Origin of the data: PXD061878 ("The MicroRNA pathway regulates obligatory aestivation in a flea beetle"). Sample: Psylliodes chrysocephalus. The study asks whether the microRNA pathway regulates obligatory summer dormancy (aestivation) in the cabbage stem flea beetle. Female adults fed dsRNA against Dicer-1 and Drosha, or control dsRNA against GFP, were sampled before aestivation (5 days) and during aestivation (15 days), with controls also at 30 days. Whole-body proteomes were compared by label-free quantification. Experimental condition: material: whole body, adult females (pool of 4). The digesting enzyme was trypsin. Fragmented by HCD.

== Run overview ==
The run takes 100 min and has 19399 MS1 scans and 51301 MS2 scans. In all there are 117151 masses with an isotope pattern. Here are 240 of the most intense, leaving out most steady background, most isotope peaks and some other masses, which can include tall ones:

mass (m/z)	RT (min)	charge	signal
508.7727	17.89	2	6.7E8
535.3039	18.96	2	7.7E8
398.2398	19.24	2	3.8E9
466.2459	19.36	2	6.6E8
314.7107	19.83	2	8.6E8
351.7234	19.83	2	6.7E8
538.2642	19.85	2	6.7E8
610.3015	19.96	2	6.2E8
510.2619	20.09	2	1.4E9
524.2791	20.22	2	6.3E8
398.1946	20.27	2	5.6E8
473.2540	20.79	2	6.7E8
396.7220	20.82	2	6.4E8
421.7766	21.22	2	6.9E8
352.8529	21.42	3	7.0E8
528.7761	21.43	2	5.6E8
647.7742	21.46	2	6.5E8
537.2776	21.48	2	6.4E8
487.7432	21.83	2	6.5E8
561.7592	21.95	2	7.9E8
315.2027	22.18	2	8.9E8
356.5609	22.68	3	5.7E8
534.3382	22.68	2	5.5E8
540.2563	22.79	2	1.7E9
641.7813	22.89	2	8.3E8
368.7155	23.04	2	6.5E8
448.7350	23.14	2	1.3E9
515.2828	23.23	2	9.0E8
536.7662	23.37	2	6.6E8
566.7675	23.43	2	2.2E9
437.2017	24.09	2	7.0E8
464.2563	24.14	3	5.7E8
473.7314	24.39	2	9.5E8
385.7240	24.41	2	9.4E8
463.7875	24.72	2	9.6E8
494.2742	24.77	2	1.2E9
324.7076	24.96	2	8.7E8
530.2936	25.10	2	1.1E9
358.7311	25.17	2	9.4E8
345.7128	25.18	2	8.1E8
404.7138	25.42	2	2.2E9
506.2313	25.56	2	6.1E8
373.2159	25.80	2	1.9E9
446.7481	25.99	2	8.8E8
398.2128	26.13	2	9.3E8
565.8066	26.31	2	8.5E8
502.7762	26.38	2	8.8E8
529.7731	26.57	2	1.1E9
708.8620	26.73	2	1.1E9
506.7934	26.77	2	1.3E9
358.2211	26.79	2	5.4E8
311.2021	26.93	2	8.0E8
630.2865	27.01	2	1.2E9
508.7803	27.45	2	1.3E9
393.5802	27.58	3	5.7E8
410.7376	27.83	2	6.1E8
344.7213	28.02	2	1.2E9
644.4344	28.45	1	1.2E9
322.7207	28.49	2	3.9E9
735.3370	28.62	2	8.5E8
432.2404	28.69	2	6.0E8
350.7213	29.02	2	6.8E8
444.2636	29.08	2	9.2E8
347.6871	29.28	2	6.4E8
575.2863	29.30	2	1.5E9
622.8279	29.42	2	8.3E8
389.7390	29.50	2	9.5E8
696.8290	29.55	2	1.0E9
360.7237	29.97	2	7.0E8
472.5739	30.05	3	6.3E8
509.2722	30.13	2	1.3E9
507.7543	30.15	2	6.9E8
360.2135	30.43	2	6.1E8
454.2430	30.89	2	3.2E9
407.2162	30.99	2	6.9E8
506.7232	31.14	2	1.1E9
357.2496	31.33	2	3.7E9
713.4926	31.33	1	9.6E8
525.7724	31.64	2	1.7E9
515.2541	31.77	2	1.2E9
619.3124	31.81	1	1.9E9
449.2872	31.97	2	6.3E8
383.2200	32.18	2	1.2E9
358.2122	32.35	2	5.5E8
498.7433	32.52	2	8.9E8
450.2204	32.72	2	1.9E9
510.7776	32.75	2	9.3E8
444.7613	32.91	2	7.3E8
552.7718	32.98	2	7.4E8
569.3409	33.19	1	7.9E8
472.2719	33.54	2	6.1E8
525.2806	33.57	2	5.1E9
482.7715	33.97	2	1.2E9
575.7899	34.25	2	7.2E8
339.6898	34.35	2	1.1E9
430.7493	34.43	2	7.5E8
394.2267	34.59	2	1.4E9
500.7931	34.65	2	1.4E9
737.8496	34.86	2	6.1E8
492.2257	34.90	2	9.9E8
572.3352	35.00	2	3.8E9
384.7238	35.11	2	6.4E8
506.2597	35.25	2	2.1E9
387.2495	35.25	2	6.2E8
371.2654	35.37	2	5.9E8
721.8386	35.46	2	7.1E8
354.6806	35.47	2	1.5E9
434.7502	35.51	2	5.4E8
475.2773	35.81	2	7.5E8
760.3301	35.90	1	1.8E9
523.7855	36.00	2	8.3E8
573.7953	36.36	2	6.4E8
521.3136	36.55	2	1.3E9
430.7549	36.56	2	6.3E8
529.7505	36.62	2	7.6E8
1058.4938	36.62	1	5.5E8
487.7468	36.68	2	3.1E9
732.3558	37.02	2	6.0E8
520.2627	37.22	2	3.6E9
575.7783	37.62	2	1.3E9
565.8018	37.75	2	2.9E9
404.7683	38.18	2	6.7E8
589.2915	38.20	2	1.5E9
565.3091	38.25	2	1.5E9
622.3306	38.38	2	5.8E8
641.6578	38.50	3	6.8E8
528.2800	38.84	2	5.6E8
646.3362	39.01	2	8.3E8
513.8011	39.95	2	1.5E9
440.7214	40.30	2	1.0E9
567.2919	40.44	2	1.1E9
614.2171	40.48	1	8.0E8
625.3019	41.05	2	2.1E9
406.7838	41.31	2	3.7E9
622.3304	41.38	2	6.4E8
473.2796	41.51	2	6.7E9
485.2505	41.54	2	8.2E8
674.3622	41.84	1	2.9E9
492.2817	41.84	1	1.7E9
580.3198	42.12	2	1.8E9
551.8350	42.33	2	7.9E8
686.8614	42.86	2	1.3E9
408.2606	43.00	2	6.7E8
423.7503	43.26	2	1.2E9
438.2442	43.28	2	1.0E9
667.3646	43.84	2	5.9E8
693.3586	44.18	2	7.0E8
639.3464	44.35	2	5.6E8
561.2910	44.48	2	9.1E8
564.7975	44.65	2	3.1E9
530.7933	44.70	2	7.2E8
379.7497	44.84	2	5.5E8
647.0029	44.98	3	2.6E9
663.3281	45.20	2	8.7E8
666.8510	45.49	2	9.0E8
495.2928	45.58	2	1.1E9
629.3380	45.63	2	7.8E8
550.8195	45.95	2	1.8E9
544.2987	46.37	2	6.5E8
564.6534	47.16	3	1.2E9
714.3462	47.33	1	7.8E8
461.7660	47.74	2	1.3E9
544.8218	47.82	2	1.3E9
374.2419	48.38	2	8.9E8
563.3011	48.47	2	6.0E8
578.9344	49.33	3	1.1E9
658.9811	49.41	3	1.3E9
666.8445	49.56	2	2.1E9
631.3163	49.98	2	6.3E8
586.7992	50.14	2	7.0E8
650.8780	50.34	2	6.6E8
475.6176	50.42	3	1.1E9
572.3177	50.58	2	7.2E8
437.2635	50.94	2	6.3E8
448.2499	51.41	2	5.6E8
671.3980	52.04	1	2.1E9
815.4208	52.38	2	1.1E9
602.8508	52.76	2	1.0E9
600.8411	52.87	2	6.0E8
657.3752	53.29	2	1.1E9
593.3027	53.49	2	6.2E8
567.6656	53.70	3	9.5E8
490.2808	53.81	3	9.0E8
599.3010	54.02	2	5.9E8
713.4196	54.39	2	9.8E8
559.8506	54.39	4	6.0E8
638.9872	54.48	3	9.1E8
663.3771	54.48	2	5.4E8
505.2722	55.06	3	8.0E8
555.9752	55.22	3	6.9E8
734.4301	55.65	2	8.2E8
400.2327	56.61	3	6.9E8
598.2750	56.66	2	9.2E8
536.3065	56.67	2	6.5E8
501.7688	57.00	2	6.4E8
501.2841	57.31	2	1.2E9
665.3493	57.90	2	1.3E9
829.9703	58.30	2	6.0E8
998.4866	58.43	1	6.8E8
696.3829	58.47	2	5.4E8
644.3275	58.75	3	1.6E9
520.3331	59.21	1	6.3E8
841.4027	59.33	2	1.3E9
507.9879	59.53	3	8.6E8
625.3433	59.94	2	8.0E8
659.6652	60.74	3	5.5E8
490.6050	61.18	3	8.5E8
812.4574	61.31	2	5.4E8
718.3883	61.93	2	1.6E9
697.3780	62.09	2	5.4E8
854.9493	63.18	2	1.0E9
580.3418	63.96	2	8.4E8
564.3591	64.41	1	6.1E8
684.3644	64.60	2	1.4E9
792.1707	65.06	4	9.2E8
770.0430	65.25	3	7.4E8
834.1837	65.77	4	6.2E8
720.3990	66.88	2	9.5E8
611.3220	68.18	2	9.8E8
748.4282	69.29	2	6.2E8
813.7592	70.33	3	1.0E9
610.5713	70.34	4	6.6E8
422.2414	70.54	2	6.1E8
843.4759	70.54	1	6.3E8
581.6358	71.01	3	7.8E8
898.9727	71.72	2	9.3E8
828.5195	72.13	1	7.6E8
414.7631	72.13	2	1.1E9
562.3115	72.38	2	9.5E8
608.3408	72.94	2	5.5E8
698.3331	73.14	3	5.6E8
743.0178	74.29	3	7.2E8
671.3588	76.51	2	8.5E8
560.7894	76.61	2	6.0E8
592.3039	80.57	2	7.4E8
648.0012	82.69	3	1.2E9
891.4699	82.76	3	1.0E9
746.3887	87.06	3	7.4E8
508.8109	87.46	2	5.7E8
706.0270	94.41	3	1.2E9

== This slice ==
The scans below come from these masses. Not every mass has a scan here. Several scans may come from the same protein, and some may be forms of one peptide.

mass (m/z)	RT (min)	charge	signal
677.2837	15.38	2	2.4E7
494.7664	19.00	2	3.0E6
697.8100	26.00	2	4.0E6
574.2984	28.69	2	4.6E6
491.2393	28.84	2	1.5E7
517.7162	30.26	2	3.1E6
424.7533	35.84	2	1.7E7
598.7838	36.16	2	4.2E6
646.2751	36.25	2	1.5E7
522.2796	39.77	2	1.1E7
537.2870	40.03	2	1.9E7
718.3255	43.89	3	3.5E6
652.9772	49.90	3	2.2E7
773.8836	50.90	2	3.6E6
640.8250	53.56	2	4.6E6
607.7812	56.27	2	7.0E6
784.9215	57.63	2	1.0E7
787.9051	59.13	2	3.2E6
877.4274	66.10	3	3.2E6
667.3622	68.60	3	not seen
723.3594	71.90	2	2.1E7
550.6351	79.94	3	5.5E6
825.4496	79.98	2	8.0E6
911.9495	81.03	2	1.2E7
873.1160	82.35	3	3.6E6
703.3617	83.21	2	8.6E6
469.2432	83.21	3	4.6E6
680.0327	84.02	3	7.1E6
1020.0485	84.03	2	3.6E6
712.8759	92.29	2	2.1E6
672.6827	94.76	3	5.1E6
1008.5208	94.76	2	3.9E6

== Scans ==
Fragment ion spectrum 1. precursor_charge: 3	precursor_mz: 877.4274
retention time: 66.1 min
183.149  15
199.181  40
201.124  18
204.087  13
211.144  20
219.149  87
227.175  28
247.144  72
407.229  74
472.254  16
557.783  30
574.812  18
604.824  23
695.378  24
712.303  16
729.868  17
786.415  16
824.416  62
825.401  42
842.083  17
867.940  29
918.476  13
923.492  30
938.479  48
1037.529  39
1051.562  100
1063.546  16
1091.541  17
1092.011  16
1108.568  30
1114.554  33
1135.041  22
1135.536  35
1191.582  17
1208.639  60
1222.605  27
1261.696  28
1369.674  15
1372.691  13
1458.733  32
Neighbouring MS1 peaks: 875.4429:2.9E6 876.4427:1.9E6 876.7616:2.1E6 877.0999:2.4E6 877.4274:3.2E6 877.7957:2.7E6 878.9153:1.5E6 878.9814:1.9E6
Possible identities:
#1 FVLSC(cam)DATYISYPSHLDLSNVAR picked at isotope +2	90%
Protein: Tripeptidyl-peptidase 2 (PSYICH_LOCUS4448, A0A9P0CNZ8)
Fragment ions:
- y11, 1208.639
- y11++, 604.824
- y13 +SY, 1458.733
- y13++, 729.868
- y14++ +I, 786.415
- y15++ +Y, 867.940
- y16++ +T, 918.476
- y20++, 1135.041
- y21++ +L, 1191.582
- b2 +FV, 247.144
- a2, 219.149
- y20++ isotope, 1135.536

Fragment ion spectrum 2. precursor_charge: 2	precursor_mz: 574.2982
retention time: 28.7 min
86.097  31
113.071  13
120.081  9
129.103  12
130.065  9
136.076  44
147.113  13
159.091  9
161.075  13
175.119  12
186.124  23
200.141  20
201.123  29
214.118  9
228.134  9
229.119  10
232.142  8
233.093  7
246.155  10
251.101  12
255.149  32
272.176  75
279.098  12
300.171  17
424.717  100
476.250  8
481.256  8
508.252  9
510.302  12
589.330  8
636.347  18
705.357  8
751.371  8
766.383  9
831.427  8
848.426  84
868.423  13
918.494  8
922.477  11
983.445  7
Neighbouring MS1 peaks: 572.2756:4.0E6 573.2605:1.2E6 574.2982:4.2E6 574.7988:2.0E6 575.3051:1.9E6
Possible identities:
#1 WLPDKFEGR	99%
Protein: GPR158/179 extracellular domain-containing protein (PSYICH_LOCUS106, A0A9P0CJJ7)
Fragment ions:
- y1 +R, 175.119
- y2 +G, 232.142
- y4 +FE, 508.252
- y5 +K, 636.347
- y6 +D, 751.371
- y7 +P, 848.426
- y7++, 424.717
- y8++ +L, 481.256
- b2 +WL, 300.171
- a2, 272.176
- L/I immonium, 86.097
- F immonium, 120.081
- W immonium, 159.091

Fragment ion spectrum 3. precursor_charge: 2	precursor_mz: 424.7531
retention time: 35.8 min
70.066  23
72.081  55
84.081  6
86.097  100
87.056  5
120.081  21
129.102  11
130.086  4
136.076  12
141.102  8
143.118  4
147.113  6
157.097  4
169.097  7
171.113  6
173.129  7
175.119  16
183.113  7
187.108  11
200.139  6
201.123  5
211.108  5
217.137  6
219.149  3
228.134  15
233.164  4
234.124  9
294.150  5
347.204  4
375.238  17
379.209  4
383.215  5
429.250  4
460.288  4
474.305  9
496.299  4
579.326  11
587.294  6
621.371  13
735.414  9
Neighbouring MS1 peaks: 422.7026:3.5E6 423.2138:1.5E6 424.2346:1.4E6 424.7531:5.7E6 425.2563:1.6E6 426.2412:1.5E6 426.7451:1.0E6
Possible identities:
#1 INFVLSR	85%
Protein: dihydrofolate reductase (PSYICH_LOCUS3106, A0A9P0CPS8)
Fragment ions:
- y1 +R, 175.119
- y3 +LS, 375.238
- y4 +V, 474.305
- y5 +F, 621.371
- y6 +N, 735.414
- b2 +IN, 228.134
- b2-NH3, 211.108
- a2, 200.139
- int. LS-CO, 173.129
- int. LS-H2O, 183.113
- int. LS, 201.123
- V immonium, 72.081
- L/I immonium, 86.097
- N immonium, 87.056
- F immonium, 120.081

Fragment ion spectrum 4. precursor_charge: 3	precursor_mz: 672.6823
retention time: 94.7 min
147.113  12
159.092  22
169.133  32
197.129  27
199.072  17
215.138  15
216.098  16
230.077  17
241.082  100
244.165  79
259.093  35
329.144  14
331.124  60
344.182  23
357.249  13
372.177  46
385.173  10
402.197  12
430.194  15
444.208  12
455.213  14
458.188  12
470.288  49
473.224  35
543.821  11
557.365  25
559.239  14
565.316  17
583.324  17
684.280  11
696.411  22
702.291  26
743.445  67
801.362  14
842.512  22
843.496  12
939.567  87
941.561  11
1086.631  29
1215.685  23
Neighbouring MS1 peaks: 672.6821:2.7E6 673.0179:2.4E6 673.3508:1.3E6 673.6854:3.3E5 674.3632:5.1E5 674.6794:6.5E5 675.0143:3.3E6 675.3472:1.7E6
Possible identities:
#1 (ac)-SEITNDVEFPVWSLLPK	99%
Protein: Tripeptidyl-peptidase 2 (PSYICH_LOCUS4448, A0A9P0CNZ8)
Fragment ions:
- y1 +K, 147.113
- y2 +P, 244.165
- y3 +L, 357.249
- y5 +SL, 557.365
- y6 +W, 743.445
- y7 +V, 842.512
- y8 +P, 939.567
- y8++, 470.288
- y9 +F, 1086.631
- y9++, 543.821
- y10 +E, 1215.685
- b2 +(ac)-SE, 259.093
- b3 +I, 372.177
- b4 +T, 473.224
- b6 +ND, 702.291
- b7 +V, 801.362
- b2-H2O, 241.082
- b4-H2O, 455.213
- b6-H2O, 684.280
- a3, 344.182
- int. PV-CO, 169.133
- int. PV, 197.129
- int. IT, 215.138
- int. TN, 216.098
- int. ND, 230.077
- int. NDV, 329.144
- int. TND, 331.124
- int. TNDV, 430.194
- int. ITND, 444.208
- int. NDVE, 458.188
- int. PVWSL, 583.324
- int. PVWSLL, 696.411
- W immonium, 159.092

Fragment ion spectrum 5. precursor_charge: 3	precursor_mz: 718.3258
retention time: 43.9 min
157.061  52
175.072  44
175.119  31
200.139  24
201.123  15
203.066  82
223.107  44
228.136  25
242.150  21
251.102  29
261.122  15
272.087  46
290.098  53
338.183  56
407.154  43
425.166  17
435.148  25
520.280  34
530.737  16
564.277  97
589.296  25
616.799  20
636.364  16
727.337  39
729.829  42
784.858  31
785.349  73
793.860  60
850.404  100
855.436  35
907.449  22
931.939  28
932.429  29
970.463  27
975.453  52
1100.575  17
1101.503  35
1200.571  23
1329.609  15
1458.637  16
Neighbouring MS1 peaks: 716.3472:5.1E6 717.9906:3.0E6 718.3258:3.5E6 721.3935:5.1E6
Possible identities:
#1 SDSYLQEEVMDKYPEYR picked at isotope +1	99%
Protein: GPR158/179 extracellular domain-containing protein (PSYICH_LOCUS106, A0A9P0CJJ7)
Fragment ions:
- y1 +R, 175.119
- y2 +Y, 338.183
- y4 +PE, 564.277
- y5 +Y, 727.337
- y6 +K, 855.436
- y7 +D, 970.463
- y8 +M, 1101.503
- y9 +V, 1200.571
- y10 +E, 1329.609
- y11++ +E, 729.829
- y12++ +Q, 793.860
- y13++ +L, 850.404
- y14++ +Y, 931.939
- y15++ +S, 975.453
- b2 +SD, 203.066
- b3 +S, 290.098
- y12-H2O++, 784.858
- y12-NH3++, 785.349
- b3-H2O, 272.087
- b4-H2O, 435.148
- a2, 175.072
- int. SY-CO, 223.107
- int. LQ, 242.150
- int. SY, 251.102
- int. YP, 261.122

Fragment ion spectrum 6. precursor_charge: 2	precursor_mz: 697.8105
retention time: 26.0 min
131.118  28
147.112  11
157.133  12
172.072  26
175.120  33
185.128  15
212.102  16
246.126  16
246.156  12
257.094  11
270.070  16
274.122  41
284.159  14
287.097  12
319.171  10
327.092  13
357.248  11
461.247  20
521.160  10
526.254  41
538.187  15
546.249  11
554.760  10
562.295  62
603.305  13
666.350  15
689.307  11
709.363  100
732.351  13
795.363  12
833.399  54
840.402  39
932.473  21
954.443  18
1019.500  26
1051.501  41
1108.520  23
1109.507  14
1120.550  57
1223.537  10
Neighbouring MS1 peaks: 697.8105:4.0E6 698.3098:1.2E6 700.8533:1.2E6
Possible identities:
#1 GNDGPNMFTNTAR	99%
Protein: GPR158/179 extracellular domain-containing protein (PSYICH_LOCUS106, A0A9P0CJJ7)
Fragment ions:
- y1 +R, 175.120
- y2 +A, 246.156
- y4 +NT, 461.247
- y5 +T, 562.295
- y6 +F, 709.363
- y7 +M, 840.402
- y8 +N, 954.443
- y9 +P, 1051.501
- y9++, 526.254
- y10 +G, 1108.520
- y10++, 554.760
- y11 +D, 1223.537
- b2 +GN, 172.072
- b3 +D, 287.097
- y10-NH3++, 546.249
- b3-NH3, 270.070
- b4-NH3, 327.092
- b6-NH3, 538.187
- int. PN, 212.102

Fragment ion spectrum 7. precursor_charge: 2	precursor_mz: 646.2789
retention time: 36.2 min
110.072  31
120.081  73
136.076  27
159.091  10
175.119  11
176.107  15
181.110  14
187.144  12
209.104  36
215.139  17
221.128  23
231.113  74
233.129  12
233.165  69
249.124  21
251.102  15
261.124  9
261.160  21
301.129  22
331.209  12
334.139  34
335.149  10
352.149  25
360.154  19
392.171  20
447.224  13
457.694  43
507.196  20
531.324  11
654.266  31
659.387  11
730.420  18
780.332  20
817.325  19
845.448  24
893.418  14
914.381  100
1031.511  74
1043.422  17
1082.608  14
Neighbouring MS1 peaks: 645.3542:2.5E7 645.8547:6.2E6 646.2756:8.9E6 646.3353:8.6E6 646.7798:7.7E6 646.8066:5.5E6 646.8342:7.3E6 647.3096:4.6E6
Possible identities:
#1 FTEPYFDC(cam)GR	90%
Protein: GPR158/179 extracellular domain-containing protein (PSYICH_LOCUS106, A0A9P0CJJ7)
Fragment ions:
- y1 +R, 175.119
- y3 +C(cam)G, 392.171
- y4 +D, 507.196
- y5 +F, 654.266
- y6 +Y, 817.325
- y7 +P, 914.381
- y7++, 457.694
- y8 +E, 1043.422
- b2 +FT, 249.124
- b2-H2O, 231.113
- b3-H2O, 360.154
- a2, 221.128
- int. PY-CO, 233.129
- int. PY, 261.124
- F immonium, 120.081
- Y immonium, 136.076

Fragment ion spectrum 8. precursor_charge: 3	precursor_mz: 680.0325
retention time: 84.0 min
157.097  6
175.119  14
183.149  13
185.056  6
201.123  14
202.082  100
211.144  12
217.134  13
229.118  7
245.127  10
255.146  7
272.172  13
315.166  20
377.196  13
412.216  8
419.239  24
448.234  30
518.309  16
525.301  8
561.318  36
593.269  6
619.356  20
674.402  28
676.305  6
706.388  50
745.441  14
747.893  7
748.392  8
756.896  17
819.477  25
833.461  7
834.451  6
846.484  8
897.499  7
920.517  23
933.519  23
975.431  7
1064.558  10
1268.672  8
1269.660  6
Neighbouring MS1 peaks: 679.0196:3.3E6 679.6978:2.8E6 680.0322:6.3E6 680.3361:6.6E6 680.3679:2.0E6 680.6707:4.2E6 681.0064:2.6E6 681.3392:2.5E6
Possible identities:
#1 SNLPLPFSNFTLSTVFPR picked at isotope +1	99%
Protein: UBX domain-containing protein 4 (PSYICH_LOCUS11067, A0A9P0GF24)
Fragment ions:
- y1 +R, 175.119
- y2 +P, 272.172
- y3 +F, 419.239
- y4 +V, 518.309
- y5 +T, 619.356
- y6 +S, 706.388
- y7 +L, 819.477
- y8 +T, 920.517
- y11 +SNF, 1268.672
- y13++ +PF, 756.896
- b2 +SN, 202.082
- b3 +L, 315.166
- b4 +P, 412.216
- b5 +L, 525.301
- y2-NH3, 255.146
- y13-H2O++, 747.893
- b2-NH3, 185.056
- int. LP-CO, 183.149
- int. LS, 201.123
- int. LP, 211.144
- int. PF-CO, 217.134
- int. PF, 245.127
- int. PFSNF, 593.269
- y13-H2O++ isotope, 748.392

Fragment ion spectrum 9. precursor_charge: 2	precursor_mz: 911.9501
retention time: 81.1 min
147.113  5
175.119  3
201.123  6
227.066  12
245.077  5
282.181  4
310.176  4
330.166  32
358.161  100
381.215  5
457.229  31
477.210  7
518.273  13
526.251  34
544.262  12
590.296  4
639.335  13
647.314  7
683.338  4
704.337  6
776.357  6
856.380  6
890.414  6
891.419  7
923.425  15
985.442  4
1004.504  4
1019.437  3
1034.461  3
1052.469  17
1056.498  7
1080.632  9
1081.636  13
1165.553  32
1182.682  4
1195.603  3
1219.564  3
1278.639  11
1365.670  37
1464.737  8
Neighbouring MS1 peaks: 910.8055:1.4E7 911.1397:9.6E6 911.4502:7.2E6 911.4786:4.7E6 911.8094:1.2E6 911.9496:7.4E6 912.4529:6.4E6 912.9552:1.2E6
Possible identities: no peptide assigned

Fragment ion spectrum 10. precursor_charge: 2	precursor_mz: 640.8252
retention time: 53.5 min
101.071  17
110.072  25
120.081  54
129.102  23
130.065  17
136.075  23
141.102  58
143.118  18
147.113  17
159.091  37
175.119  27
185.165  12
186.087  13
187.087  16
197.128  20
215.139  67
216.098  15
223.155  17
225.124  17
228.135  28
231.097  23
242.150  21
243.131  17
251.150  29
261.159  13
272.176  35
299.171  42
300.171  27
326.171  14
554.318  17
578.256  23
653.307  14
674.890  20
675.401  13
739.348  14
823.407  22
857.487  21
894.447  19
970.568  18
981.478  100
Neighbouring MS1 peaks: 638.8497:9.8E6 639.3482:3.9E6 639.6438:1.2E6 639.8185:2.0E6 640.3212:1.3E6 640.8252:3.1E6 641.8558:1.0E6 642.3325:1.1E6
Possible identities:
#1 IWSAGIYWER	99%
Protein: GPR158/179 extracellular domain-containing protein (PSYICH_LOCUS106, A0A9P0CJJ7)
Fragment ions:
- y1 +R, 175.119
- y4 +YWE, 653.307
- y6 +GI, 823.407
- y7 +A, 894.447
- y8 +S, 981.478
- b2 +IW, 300.171
- a2, 272.176
- int. SAG, 216.098
- int. AGI, 242.150
- Y immonium, 136.075
- W immonium, 159.091

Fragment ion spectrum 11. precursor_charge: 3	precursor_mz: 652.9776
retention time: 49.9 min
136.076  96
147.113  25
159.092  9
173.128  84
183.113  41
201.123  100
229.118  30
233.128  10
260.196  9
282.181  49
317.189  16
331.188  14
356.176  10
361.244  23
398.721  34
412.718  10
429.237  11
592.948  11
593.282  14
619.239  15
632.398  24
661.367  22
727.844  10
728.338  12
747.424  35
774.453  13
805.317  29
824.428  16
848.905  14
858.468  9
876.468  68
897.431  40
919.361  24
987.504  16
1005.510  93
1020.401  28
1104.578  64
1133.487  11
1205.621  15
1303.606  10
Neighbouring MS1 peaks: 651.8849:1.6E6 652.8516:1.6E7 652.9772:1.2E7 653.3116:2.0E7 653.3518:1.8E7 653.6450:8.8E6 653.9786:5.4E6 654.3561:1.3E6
Possible identities:
#1 MM(ox)TTNQEAPYILYTHK	35%
#2 M(ox)MTTNQEAPYILYTHK	15%
Positional isomers that this scan does not fully resolve.
Protein: Uncharacterized protein (PSYICH_LOCUS4208, A0A9P0GAX9), if the peptide is right
Fragment ions for the leading candidate:
- y1 +K, 147.113
- y5, 661.367
- y5++, 331.188
- y6 +I, 774.453
- Y immonium, 136.076

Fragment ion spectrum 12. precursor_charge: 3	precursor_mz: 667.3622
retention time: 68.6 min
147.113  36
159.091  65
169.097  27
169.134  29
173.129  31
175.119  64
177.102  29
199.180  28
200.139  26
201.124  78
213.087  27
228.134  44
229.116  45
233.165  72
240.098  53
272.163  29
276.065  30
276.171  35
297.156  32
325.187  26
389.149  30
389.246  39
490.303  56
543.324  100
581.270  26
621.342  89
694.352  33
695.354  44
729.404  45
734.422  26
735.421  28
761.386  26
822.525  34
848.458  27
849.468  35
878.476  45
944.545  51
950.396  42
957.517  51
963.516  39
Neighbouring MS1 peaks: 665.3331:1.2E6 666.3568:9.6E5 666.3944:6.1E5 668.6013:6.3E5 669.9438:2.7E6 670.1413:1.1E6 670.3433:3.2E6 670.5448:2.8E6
Possible identities:
#1 FLDGVEVPAQGSGLIQIEK	60%
Protein: Tripeptidyl-peptidase 2 (PSYICH_LOCUS4448, A0A9P0CNZ8), if the peptide is right
Fragment ions:
- y1 +K, 147.113
- y3 +IE, 389.246
- y9, 944.545
- a2, 233.165

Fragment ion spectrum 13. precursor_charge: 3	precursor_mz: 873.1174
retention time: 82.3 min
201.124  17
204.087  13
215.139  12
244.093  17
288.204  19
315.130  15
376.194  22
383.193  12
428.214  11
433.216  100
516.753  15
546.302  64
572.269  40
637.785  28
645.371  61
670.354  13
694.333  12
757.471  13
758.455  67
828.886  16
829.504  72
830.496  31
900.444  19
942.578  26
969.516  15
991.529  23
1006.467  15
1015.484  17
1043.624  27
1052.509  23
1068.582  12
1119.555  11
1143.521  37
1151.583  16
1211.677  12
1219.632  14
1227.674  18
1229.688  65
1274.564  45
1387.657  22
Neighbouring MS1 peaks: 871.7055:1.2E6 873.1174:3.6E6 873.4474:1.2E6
Possible identities:
#1 VADRDLTEDQMIGETLALVLGNSR picked at isotope +1	99%
Protein: a variant or close relative of GPR158/179 extracellular domain-containing protein (PSYICH_LOCUS106, A0A9P0CJJ7)
Fragment ions:
- y3 +NSR, 376.194
- y4 +G, 433.216
- y5 +L, 546.302
- y6 +V, 645.371
- y7 +L, 758.455
- y9 +LA, 942.578
- y10 +T, 1043.624
- y12 +GE, 1229.688
- b6, 670.354
- b8 +TE, 900.444
- b10 +DQ, 1143.521
- b10++, 572.269
- b11 +M, 1274.564
- b11++, 637.785
- b12 +I, 1387.657
- b12++, 694.333
- y12-H2O, 1211.677
- b15-H2O++, 828.886
- int. LT, 215.139
- int. DQ, 244.093

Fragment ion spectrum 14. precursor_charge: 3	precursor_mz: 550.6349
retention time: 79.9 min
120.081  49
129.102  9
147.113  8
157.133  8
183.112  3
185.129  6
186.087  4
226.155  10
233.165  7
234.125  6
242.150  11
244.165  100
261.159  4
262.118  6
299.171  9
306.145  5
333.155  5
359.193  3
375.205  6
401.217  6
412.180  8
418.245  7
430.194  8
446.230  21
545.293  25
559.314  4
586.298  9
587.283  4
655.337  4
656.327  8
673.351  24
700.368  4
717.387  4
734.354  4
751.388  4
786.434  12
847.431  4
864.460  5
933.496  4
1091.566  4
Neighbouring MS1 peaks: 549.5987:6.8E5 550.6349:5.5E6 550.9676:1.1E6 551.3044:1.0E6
Possible identities:
#1 LANFISAFLQVSDPK	99%
Protein: GPR158/179 extracellular domain-containing protein (PSYICH_LOCUS106, A0A9P0CJJ7)
Fragment ions:
- y1 +K, 147.113
- y2 +P, 244.165
- y3 +D, 359.193
- y4 +S, 446.230
- y5 +V, 545.293
- y6 +Q, 673.351
- y7 +L, 786.434
- y8 +F, 933.496
- y10 +SA, 1091.566
- b2 +LA, 185.129
- b3 +N, 299.171
- b7, 717.387
- b8 +F, 864.460
- y1-H2O, 129.102
- y2-H2O, 226.155
- y6-H2O, 655.337
- y6-NH3, 656.327
- b7-NH3, 700.368
- b8-NH3, 847.431
- a2, 157.133
- int. AN, 186.087
- int. FI-CO, 233.165
- int. NF-CO, 234.125
- int. LQ, 242.150
- int. FI, 261.159
- int. NF, 262.118
- int. SAF, 306.145
- int. ANF, 333.155
- int. NFI, 375.205
- int. QVSD, 430.194
- F immonium, 120.081

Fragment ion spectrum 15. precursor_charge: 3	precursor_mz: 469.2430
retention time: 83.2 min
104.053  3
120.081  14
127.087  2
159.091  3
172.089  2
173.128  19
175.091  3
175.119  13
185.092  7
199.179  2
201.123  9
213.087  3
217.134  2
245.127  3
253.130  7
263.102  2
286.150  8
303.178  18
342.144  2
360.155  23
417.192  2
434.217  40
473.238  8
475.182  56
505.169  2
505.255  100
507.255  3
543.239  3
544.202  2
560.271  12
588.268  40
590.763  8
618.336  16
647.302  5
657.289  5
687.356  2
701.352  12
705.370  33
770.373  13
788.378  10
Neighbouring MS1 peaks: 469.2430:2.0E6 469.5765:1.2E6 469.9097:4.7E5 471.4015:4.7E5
Possible identities:
#1 DPFDIISIAMQR	99%
Protein: a variant or close relative of GPR158/179 extracellular domain-containing protein (PSYICH_LOCUS106, A0A9P0CJJ7)
Fragment ions:
- y1 +R, 175.119
- y2 +Q, 303.178
- y3 +M, 434.217
- y4 +A, 505.255
- y4++, 253.130
- y5 +I, 618.336
- y6 +S, 705.370
- b2 +DP, 213.087
- b3 +F, 360.155
- b4 +D, 475.182
- b5 +I, 588.268
- b6 +I, 701.352
- b7 +S, 788.378
- y2-NH3, 286.150
- y3-NH3, 417.192
- y6-H2O, 687.356
- b3-H2O, 342.144
- b7-H2O, 770.373
- a2, 185.092
- a5, 560.271
- int. IS-CO, 173.128
- int. IS, 201.123
- int. PF-CO, 217.134
- int. PF, 245.127
- int. FD, 263.102
- int. PFDI, 473.238
- M immonium, 104.053
- F immonium, 120.081

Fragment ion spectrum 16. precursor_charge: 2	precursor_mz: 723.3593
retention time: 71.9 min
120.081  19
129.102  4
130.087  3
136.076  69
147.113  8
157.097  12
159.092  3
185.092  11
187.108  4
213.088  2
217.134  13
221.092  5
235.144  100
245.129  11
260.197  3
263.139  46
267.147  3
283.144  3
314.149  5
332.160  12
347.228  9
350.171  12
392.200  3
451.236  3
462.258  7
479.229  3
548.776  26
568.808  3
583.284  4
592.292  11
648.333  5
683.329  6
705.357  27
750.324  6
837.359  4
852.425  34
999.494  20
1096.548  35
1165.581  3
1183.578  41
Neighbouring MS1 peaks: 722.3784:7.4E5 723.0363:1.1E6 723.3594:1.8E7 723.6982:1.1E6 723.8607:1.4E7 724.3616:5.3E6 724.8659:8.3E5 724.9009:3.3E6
Possible identities:
#1 YVSPFFGWDSLK	99%
Protein: GPR158/179 extracellular domain-containing protein (PSYICH_LOCUS106, A0A9P0CJJ7)
Fragment ions:
- y1 +K, 147.113
- y2 +L, 260.197
- y3 +S, 347.228
- y4 +D, 462.258
- y5 +W, 648.333
- y6 +G, 705.357
- y7 +F, 852.425
- y8 +F, 999.494
- y9 +P, 1096.548
- y9++, 548.776
- y10 +S, 1183.578
- y10++, 592.292
- b2 +YV, 263.139
- b3 +S, 350.171
- y1-H2O, 129.102
- y1-NH3, 130.087
- y10-H2O++, 583.284
- b2-H2O, 245.129
- b3-H2O, 332.160
- a2, 235.144
- int. SP-CO, 157.097
- int. SP, 185.092
- int. VS, 187.108
- int. PFF, 392.200
- int. SPFF, 479.229
- int. PFFGWD, 750.324
- F immonium, 120.081
- Y immonium, 136.076
- W immonium, 159.092

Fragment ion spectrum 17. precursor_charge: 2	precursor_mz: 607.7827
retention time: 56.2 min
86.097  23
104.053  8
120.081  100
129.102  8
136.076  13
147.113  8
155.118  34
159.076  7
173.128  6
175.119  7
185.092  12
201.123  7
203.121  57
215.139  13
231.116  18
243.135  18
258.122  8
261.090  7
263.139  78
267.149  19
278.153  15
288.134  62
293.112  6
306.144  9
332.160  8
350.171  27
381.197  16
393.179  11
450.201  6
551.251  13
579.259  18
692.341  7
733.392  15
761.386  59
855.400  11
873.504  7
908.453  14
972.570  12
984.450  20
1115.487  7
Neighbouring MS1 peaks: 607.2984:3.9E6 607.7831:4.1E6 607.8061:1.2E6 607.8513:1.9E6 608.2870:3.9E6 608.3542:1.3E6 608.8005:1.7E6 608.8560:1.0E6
Possible identities:
#1 VMEYIWDMK	99%
Protein: GPR158/179 extracellular domain-containing protein (PSYICH_LOCUS106, A0A9P0CJJ7)
Fragment ions:
- y1 +K, 147.113
- y2 +M, 278.153
- y3 +D, 393.179
- y4 +W, 579.259
- y5 +I, 692.341
- y6 +Y, 855.400
- y7 +E, 984.450
- y8 +M, 1115.487
- b2 +VM, 231.116
- y1-H2O, 129.102
- a2, 203.121
- a3, 332.160
- L/I immonium, 86.097
- M immonium, 104.053
- Y immonium, 136.076

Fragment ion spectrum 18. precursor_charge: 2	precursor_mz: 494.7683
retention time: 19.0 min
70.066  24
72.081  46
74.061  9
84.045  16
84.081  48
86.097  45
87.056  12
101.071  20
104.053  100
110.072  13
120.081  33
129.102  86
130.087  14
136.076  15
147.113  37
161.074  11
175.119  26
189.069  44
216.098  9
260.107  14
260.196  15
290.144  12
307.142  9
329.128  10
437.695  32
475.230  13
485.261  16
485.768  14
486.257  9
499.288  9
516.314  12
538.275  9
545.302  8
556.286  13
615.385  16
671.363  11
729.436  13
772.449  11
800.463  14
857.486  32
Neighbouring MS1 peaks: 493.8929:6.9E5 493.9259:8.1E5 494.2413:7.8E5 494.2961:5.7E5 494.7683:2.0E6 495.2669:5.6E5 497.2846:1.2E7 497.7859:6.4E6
Possible identities:
#1 MGANVQQLK	99%
Protein: UBX domain-containing protein 4 (PSYICH_LOCUS11067, A0A9P0GF24)
Fragment ions:
- y1 +K, 147.113
- y2 +L, 260.196
- y4 +QQ, 516.314
- y5 +V, 615.385
- y7 +AN, 800.463
- y8 +G, 857.486
- b2 +MG, 189.069
- b3 +A, 260.107
- y1-H2O, 129.102
- y1-NH3, 130.087
- y4-NH3, 499.288
- a2, 161.074
- prec-NH3++, 486.257
- V immonium, 72.081
- Q-NH3 immonium, 84.045
- K-NH3 immonium, 84.081
- L/I immonium, 86.097
- N immonium, 87.056
- Q immonium, 101.071
- M immonium, 104.053

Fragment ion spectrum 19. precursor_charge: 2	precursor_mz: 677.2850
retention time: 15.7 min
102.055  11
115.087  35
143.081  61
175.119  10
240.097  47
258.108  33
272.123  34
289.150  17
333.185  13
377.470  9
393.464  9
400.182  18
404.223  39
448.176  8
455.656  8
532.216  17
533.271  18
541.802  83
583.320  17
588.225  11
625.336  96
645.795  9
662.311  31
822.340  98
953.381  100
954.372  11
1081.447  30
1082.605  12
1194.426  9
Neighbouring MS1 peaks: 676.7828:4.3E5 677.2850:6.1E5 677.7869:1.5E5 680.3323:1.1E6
Possible identities: none found

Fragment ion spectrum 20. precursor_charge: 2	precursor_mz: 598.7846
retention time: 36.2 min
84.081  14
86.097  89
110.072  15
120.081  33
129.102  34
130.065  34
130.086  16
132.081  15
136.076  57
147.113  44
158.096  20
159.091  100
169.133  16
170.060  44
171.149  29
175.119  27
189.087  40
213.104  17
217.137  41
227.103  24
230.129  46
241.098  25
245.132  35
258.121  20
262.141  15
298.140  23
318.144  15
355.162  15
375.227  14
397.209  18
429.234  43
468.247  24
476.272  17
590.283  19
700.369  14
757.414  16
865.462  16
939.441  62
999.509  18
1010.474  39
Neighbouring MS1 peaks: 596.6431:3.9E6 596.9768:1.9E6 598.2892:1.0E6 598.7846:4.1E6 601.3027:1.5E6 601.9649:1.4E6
Possible identities:
#1 WASNFDSLEK	90%
Protein: a variant or close relative of GPR158/179 extracellular domain-containing protein (PSYICH_LOCUS106, A0A9P0CJJ7)
Fragment ions:
- y1 +K, 147.113
- y4 +SLE, 476.272
- y8, 939.441
- y9 +A, 1010.474
- b2 +WA, 258.121
- y1-H2O, 129.102
- y1-NH3, 130.086
- a2, 230.129
- K-NH3 immonium, 84.081
- L/I immonium, 86.097
- F immonium, 120.081
- W immonium, 159.091

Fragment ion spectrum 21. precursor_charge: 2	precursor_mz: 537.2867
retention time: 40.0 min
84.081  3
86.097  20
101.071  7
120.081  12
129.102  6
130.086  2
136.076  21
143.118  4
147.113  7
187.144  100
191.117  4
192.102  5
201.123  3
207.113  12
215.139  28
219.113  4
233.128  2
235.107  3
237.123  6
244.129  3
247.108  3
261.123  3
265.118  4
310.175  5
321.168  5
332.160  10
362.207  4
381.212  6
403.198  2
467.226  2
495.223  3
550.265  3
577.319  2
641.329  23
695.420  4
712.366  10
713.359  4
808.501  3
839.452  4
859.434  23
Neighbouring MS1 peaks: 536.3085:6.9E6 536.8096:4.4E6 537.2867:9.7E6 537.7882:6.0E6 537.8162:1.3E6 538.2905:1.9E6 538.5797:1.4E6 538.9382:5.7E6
Possible identities:
#1 TLFAPYAYK	99%
Protein: a variant or close relative of GPR158/179 extracellular domain-containing protein (PSYICH_LOCUS106, A0A9P0CJJ7)
Fragment ions:
- y1 +K, 147.113
- y2 +Y, 310.175
- y3 +A, 381.212
- y5 +PY, 641.329
- y5++, 321.168
- y6 +A, 712.366
- y7 +F, 859.434
- b2 +TL, 215.139
- b3 +F, 362.207
- y1-H2O, 129.102
- y1-NH3, 130.086
- a2, 187.144
- int. FA-CO, 191.117
- int. YA-CO, 207.113
- int. FA, 219.113
- int. PY-CO, 233.128
- int. YA, 235.107
- int. PY, 261.123
- int. APY, 332.160
- int. APYA, 403.198
- int. PYAY, 495.223
- K-NH3 immonium, 84.081
- L/I immonium, 86.097
- F immonium, 120.081
- Y immonium, 136.076

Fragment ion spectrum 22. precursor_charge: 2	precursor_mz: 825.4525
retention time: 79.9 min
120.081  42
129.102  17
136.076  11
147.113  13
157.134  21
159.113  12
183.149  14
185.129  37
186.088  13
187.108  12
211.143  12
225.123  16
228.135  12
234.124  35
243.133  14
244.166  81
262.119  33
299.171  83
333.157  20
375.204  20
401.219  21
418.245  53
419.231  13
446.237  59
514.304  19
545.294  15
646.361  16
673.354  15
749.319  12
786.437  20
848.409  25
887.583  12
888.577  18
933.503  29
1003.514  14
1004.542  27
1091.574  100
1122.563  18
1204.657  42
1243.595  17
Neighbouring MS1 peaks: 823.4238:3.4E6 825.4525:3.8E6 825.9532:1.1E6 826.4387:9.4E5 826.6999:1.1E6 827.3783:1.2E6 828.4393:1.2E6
Same neutral mass as scan 14, in a different charge state and at about the same time. The peaks in common include that scan's b3, y1, y2, y5, y6, y7, y8 and y10.
Possible identities:
#1 LANFISAFLQVSDPK	99%
Protein: GPR158/179 extracellular domain-containing protein (PSYICH_LOCUS106, A0A9P0CJJ7)
Fragment ions:
- y1 +K, 147.113
- y2 +P, 244.166
- y5 +VSD, 545.294
- y6 +Q, 673.354
- y7 +L, 786.437
- y8 +F, 933.503
- y9 +A, 1004.542
- y10 +S, 1091.574
- b2 +LA, 185.129
- b3 +N, 299.171
- b4 +F, 446.237
- b6 +IS, 646.361
- y1-H2O, 129.102
- a2, 157.134
- a4, 418.245
- int. VS-CO, 159.113
- int. AN, 186.088
- int. VS, 187.108
- int. QV, 228.135
- int. NF-CO, 234.124
- int. NF, 262.119
- int. ANF, 333.157
- int. NFI, 375.204
- int. FISA, 419.231
- F immonium, 120.081

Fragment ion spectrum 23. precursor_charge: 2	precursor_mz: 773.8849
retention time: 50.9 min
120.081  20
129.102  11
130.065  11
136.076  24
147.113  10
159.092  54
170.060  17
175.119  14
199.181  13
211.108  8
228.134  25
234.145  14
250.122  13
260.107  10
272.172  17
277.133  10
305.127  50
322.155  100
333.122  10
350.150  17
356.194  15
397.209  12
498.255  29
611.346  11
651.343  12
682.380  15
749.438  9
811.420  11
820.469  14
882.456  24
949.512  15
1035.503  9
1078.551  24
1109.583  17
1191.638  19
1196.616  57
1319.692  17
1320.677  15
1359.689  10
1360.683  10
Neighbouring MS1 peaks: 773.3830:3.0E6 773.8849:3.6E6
Possible identities:
#1 WYSGGIAEAITYSK picked at isotope +1	99%
Protein: UBX domain-containing protein 4 (PSYICH_LOCUS11067, A0A9P0GF24)
Fragment ions:
- y1 +K, 147.113
- y2 +S, 234.145
- y3 +Y, 397.209
- y4 +T, 498.255
- y5 +I, 611.346
- y6 +A, 682.380
- y7 +E, 811.420
- y8 +A, 882.456
- y11 +GGI, 1109.583
- y12 +S, 1196.616
- y13 +Y, 1359.689
- b2 +WY, 350.150
- y1-H2O, 129.102
- a2, 322.155
- int. GGI, 228.134
- Y immonium, 136.076
- W immonium, 159.092
- y13 isotope, 1360.683

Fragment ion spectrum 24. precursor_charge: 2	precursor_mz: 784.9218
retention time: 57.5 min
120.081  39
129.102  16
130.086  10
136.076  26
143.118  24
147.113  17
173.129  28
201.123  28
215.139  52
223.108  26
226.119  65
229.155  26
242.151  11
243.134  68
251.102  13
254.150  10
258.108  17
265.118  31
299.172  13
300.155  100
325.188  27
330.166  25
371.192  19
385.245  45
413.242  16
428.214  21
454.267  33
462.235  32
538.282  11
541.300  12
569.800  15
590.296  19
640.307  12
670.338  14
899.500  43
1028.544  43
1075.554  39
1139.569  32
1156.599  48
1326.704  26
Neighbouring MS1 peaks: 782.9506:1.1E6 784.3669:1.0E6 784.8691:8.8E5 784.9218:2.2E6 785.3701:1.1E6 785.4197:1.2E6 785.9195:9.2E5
Possible identities:
#1 IEGIQELPVQWEK	99%
Protein: GPR158/179 extracellular domain-containing protein (PSYICH_LOCUS106, A0A9P0CJJ7)
Fragment ions:
- y1 +K, 147.113
- y3 +WE, 462.235
- y4 +Q, 590.296
- y7 +LPV, 899.500
- y8 +E, 1028.544
- y9 +Q, 1156.599
- y11 +GI, 1326.704
- b2 +IE, 243.134
- b3 +G, 300.155
- b4 +I, 413.242
- b5 +Q, 541.300
- b6 +E, 670.338
- y1-H2O, 129.102
- y1-NH3, 130.086
- y9-NH3, 1139.569
- y9-H2O++, 569.800
- a2, 215.139
- a4, 385.245
- int. IQ, 242.151
- int. QE, 258.108
- int. GIQ, 299.172
- int. PVQ, 325.188
- int. IQE, 371.192
- int. EGIQ, 428.214
- int. PVQWE, 640.307

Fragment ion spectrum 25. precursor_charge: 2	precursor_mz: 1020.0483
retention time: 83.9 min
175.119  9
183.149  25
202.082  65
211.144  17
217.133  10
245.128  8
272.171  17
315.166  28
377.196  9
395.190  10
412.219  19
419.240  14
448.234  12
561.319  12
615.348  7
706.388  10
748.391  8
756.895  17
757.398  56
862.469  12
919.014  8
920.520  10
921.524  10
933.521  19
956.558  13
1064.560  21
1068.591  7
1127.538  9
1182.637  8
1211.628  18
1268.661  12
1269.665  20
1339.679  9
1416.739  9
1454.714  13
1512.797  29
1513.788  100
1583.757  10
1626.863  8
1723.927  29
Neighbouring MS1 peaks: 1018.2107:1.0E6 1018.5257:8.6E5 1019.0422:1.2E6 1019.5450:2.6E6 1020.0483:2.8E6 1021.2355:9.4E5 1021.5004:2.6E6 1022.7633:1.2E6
Possible identities:
#1 SNLPLPFSNFTLSTVFPR picked at isotope +2	55%
#2 SNLPLPFSN(deam)FTLSTVFPR picked at isotope +1	40%
Deamidation and a 13C precursor both add about 1 Da.
Protein: UBX domain-containing protein 4 (PSYICH_LOCUS11067, A0A9P0GF24)
Fragment ions for the leading candidate:
- y1 +R, 175.119
- y2 +P, 272.171
- y3 +F, 419.240
- y6 +STV, 706.388
- y8 +TL, 920.520
- y11 +SNF, 1268.661
- y13 +PF, 1512.797
- y13++, 756.895
- b2 +SN, 202.082
- b3 +L, 315.166
- b4 +P, 412.219
- b4-NH3, 395.190
- y13++ isotope, 757.398
- y8 isotope, 921.524
- y11 isotope, 1269.665
- y13 isotope, 1513.788

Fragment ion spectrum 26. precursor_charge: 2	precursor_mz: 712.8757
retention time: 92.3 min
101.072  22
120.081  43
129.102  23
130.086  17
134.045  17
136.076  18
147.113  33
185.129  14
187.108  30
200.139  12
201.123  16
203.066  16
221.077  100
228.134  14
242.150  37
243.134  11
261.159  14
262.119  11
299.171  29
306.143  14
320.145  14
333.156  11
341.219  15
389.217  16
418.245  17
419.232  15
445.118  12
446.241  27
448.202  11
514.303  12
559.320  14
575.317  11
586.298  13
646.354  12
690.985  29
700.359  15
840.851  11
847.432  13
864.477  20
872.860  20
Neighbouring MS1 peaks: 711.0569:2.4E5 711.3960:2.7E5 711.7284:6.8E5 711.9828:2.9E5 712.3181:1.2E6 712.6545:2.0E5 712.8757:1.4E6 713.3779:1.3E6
Relative to scan 14, the neutral mass is about 225.15 Da lighter. The peaks in common include scan 14's b2 and b3. Moved by the same mass: that scan's y3 to 134.045 (y1 here), y4 to 221.077 (y2 here), y5 to 320.145 (y3 here), y6 to 448.202 (y4 here).
Possible identities:
#1 LANFISAFLQVSD	99%
Protein: GPR158/179 extracellular domain-containing protein (PSYICH_LOCUS106, A0A9P0CJJ7)
Fragment ions:
- y1 +D, 134.045
- y2 +S, 221.077
- y3 +V, 320.145
- y4 +Q, 448.202
- b2 +LA, 185.129
- b3 +N, 299.171
- b4 +F, 446.241
- b5 +I, 559.320
- b6 +S, 646.354
- y2-H2O, 203.066
- b7-NH3, 700.359
- b8-NH3, 847.432
- a4, 418.245
- int. VS, 187.108
- int. QV-CO, 200.139
- int. IS, 201.123
- int. QV, 228.134
- int. LQ, 242.150
- int. FI, 261.159
- int. NF, 262.119
- int. SAF, 306.143
- int. ANF, 333.156
- int. LQV, 341.219
- int. FLQ, 389.217
- int. FISA, 419.232
- Q immonium, 101.072
- F immonium, 120.081

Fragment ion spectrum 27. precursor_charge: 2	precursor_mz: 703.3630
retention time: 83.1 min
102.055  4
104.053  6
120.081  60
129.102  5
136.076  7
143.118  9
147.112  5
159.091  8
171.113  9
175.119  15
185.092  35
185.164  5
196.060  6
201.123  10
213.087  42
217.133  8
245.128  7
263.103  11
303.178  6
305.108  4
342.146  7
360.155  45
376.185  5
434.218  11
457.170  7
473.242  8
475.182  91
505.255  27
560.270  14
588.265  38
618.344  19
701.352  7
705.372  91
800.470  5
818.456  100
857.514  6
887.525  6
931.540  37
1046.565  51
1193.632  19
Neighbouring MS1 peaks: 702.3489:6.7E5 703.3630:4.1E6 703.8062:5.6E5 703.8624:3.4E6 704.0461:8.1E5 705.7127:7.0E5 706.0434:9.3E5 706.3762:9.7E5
Same neutral mass as scan 15, at another charge and at about the same time. Recurring here: that scan's b5, b6, y1, y2, y3, y4, y5 and y6.
Possible identities:
#1 DPFDIISIAMQR	99%
Protein: a variant or close relative of GPR158/179 extracellular domain-containing protein (PSYICH_LOCUS106, A0A9P0CJJ7)
Fragment ions:
- y1 +R, 175.119
- y2 +Q, 303.178
- y3 +M, 434.218
- y4 +A, 505.255
- y5 +I, 618.344
- y6 +S, 705.372
- y7 +I, 818.456
- y8 +I, 931.540
- y9 +D, 1046.565
- y10 +F, 1193.632
- b2 +DP, 213.087
- b3 +F, 360.155
- b4 +D, 475.182
- b5 +I, 588.265
- b6 +I, 701.352
- b3-H2O, 342.146
- b4-H2O, 457.170
- a2, 185.092
- a5, 560.270
- int. IS, 201.123
- int. PF-CO, 217.133
- int. PF, 245.128
- int. FD, 263.103
- int. FDI, 376.185
- int. PFDI, 473.242
- M immonium, 104.053
- F immonium, 120.081

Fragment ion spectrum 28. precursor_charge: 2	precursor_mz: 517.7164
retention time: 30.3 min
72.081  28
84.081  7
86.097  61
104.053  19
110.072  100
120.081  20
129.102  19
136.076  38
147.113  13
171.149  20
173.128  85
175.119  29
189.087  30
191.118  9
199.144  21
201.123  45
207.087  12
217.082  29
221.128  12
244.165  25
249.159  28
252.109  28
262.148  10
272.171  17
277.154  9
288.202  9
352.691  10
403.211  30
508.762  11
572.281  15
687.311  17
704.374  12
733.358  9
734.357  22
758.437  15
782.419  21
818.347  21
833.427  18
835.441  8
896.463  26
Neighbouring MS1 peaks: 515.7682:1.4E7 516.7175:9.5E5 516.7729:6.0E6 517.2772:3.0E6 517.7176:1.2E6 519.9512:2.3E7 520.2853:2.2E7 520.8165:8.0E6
Possible identities:
#1 SEMDYFSR	99%
Protein: dihydrofolate reductase (PSYICH_LOCUS3106, A0A9P0CPS8)
Fragment ions:
- y1 +R, 175.119
- y2 +S, 262.148
- y4 +YF, 572.281
- y5 +D, 687.311
- y6 +M, 818.347
- b2 +SE, 217.082
- a2, 189.087
- M immonium, 104.053
- F immonium, 120.081
- Y immonium, 136.076

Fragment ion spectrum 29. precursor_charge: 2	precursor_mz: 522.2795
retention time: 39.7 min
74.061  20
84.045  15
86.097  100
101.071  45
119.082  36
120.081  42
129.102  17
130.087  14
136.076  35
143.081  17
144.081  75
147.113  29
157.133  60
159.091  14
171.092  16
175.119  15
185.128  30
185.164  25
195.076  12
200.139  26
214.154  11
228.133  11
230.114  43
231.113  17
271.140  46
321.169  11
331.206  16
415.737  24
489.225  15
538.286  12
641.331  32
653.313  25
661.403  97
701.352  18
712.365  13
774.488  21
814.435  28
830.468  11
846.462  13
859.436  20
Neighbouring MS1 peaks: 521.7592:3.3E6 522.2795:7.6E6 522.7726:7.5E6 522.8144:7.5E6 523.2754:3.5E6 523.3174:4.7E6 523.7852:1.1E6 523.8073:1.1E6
Possible identities:
#1 ALFAPYAYK	98%
Protein: GPR158/179 extracellular domain-containing protein (PSYICH_LOCUS106, A0A9P0CJJ7)
Fragment ions:
- y1 +K, 147.113
- y5, 641.331
- y5++, 321.169
- y6 +A, 712.365
- y7 +F, 859.436
- b2 +AL, 185.128
- y1-H2O, 129.102
- y1-NH3, 130.087
- a2, 157.133
- L/I immonium, 86.097
- F immonium, 120.081
- Y immonium, 136.076

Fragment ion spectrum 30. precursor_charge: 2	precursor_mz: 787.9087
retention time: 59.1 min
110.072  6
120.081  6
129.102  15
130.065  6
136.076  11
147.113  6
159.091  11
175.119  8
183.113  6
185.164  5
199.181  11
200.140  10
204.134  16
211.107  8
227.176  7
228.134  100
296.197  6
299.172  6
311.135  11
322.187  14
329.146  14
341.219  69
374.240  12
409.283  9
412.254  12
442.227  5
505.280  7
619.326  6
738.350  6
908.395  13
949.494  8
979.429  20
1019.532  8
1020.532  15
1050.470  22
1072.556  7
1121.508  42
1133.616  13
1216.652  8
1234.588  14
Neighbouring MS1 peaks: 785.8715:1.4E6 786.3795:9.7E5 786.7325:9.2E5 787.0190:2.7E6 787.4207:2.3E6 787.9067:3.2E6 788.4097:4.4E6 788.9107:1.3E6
Possible identities:
#1 LNLIAAAC(cam)ENMGIGK	99%
Protein: dihydrofolate reductase (PSYICH_LOCUS3106, A0A9P0CPS8)
Fragment ions:
- y1 +K, 147.113
- y2 +G, 204.134
- y4 +GI, 374.240
- y5 +M, 505.280
- y6 +N, 619.326
- y8 +C(cam)E, 908.395
- y9 +A, 979.429
- y10 +A, 1050.470
- y11 +A, 1121.508
- y12 +I, 1234.588
- b2 +LN, 228.134
- b3 +L, 341.219
- y1-H2O, 129.102
- b2-NH3, 211.107
- a2, 200.140
- int. LI-CO, 199.181
- int. LI, 227.176
- int. NLIA, 412.254

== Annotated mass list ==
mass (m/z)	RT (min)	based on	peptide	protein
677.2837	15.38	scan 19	no label	-
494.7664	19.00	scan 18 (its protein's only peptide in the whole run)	MGANVQQLK	UBX domain-containing protein 4 (A0A9P0GF24) (rests on one peptide)
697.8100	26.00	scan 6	GNDGPNMFTNTAR	GPR158/179 extracellular domain-containing protein (A0A9P0CJJ7)
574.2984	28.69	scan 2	WLPDKFEGR	GPR158/179 extracellular domain-containing protein (A0A9P0CJJ7)
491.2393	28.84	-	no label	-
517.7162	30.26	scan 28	SEMDYFSR	dihydrofolate reductase (A0A9P0CPS8)
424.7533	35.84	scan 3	INFVLSR	dihydrofolate reductase (A0A9P0CPS8)
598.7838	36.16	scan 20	WASNFDSLEK	a variant or close relative of GPR158/179 extracellular domain-containing protein (A0A9P0CJJ7)
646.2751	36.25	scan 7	FTEPYFDC(cam)GR	GPR158/179 extracellular domain-containing protein (A0A9P0CJJ7)
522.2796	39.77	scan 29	ALFAPYAYK	GPR158/179 extracellular domain-containing protein (A0A9P0CJJ7)
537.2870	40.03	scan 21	TLFAPYAYK	a variant or close relative of GPR158/179 extracellular domain-containing protein (A0A9P0CJJ7)
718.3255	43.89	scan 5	SDSYLQEEVMDKYPEYR picked at isotope +1	GPR158/179 extracellular domain-containing protein (A0A9P0CJJ7)
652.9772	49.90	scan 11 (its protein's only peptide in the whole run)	MM(ox)TTNQEAPYILYTHK (only a guess)	Uncharacterized protein (A0A9P0GAX9), if the peptide is right (rests on one peptide)
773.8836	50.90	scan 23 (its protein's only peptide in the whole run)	WYSGGIAEAITYSK picked at isotope +1	UBX domain-containing protein 4 (A0A9P0GF24) (rests on one peptide)
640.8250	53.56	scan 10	IWSAGIYWER	GPR158/179 extracellular domain-containing protein (A0A9P0CJJ7)
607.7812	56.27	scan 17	VMEYIWDMK	GPR158/179 extracellular domain-containing protein (A0A9P0CJJ7)
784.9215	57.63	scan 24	IEGIQELPVQWEK	GPR158/179 extracellular domain-containing protein (A0A9P0CJJ7)
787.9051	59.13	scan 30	LNLIAAAC(cam)ENMGIGK	dihydrofolate reductase (A0A9P0CPS8)
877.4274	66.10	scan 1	FVLSC(cam)DATYISYPSHLDLSNVAR picked at isotope +2	Tripeptidyl-peptidase 2 (A0A9P0CNZ8)
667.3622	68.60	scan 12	FLDGVEVPAQGSGLIQIEK (uncertain)	Tripeptidyl-peptidase 2 (A0A9P0CNZ8), if the peptide is right
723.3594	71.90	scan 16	YVSPFFGWDSLK	GPR158/179 extracellular domain-containing protein (A0A9P0CJJ7)
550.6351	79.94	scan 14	LANFISAFLQVSDPK	GPR158/179 extracellular domain-containing protein (A0A9P0CJJ7)
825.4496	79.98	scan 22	LANFISAFLQVSDPK	GPR158/179 extracellular domain-containing protein (A0A9P0CJJ7)
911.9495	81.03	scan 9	no label	-
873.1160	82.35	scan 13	VADRDLTEDQMIGETLALVLGNSR picked at isotope +1	a variant or close relative of GPR158/179 extracellular domain-containing protein (A0A9P0CJJ7)
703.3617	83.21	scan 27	DPFDIISIAMQR	a variant or close relative of GPR158/179 extracellular domain-containing protein (A0A9P0CJJ7)
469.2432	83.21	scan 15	DPFDIISIAMQR	a variant or close relative of GPR158/179 extracellular domain-containing protein (A0A9P0CJJ7)
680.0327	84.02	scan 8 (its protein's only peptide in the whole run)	SNLPLPFSNFTLSTVFPR picked at isotope +1	UBX domain-containing protein 4 (A0A9P0GF24) (rests on one peptide)
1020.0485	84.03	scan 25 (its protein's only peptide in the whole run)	SNLPLPFSNFTLSTVFPR picked at isotope +2 (uncertain)	UBX domain-containing protein 4 (A0A9P0GF24) (rests on one peptide)
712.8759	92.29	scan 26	LANFISAFLQVSD	GPR158/179 extracellular domain-containing protein (A0A9P0CJJ7)
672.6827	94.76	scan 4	(ac)-SEITNDVEFPVWSLLPK	Tripeptidyl-peptidase 2 (A0A9P0CNZ8)
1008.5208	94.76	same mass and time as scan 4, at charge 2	(ac)-SEITNDVEFPVWSLLPK	Tripeptidyl-peptidase 2 (A0A9P0CNZ8)

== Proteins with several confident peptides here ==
- Scans 1 and 4: 2 peptides of Tripeptidyl-peptidase 2 (PSYICH_LOCUS4448, A0A9P0CNZ8). These scans cover residues 2-18 and 582-604 of its 1257 residues. Scan 12 may belong here too.
- Scans 2, 5, 6, 7, 10, 13, 14, 15, 16, 17, 20, 21, 22, 24, 26, 27 and 29: 15 peptides of GPR158/179 extracellular domain-containing protein (PSYICH_LOCUS106, A0A9P0CJJ7) or of its close relatives.
- Scans 3, 28 and 30: 3 peptides of dihydrofolate reductase (PSYICH_LOCUS3106, A0A9P0CPS8). These scans cover residues 5-19, 29-36 and 71-77 of its 188 residues.
- Scans 8, 18, 23 and 25: 3 peptides of UBX domain-containing protein 4 (PSYICH_LOCUS11067, A0A9P0GF24). These scans cover residues 3-16, 262-270 and 374-391 of its 523 residues.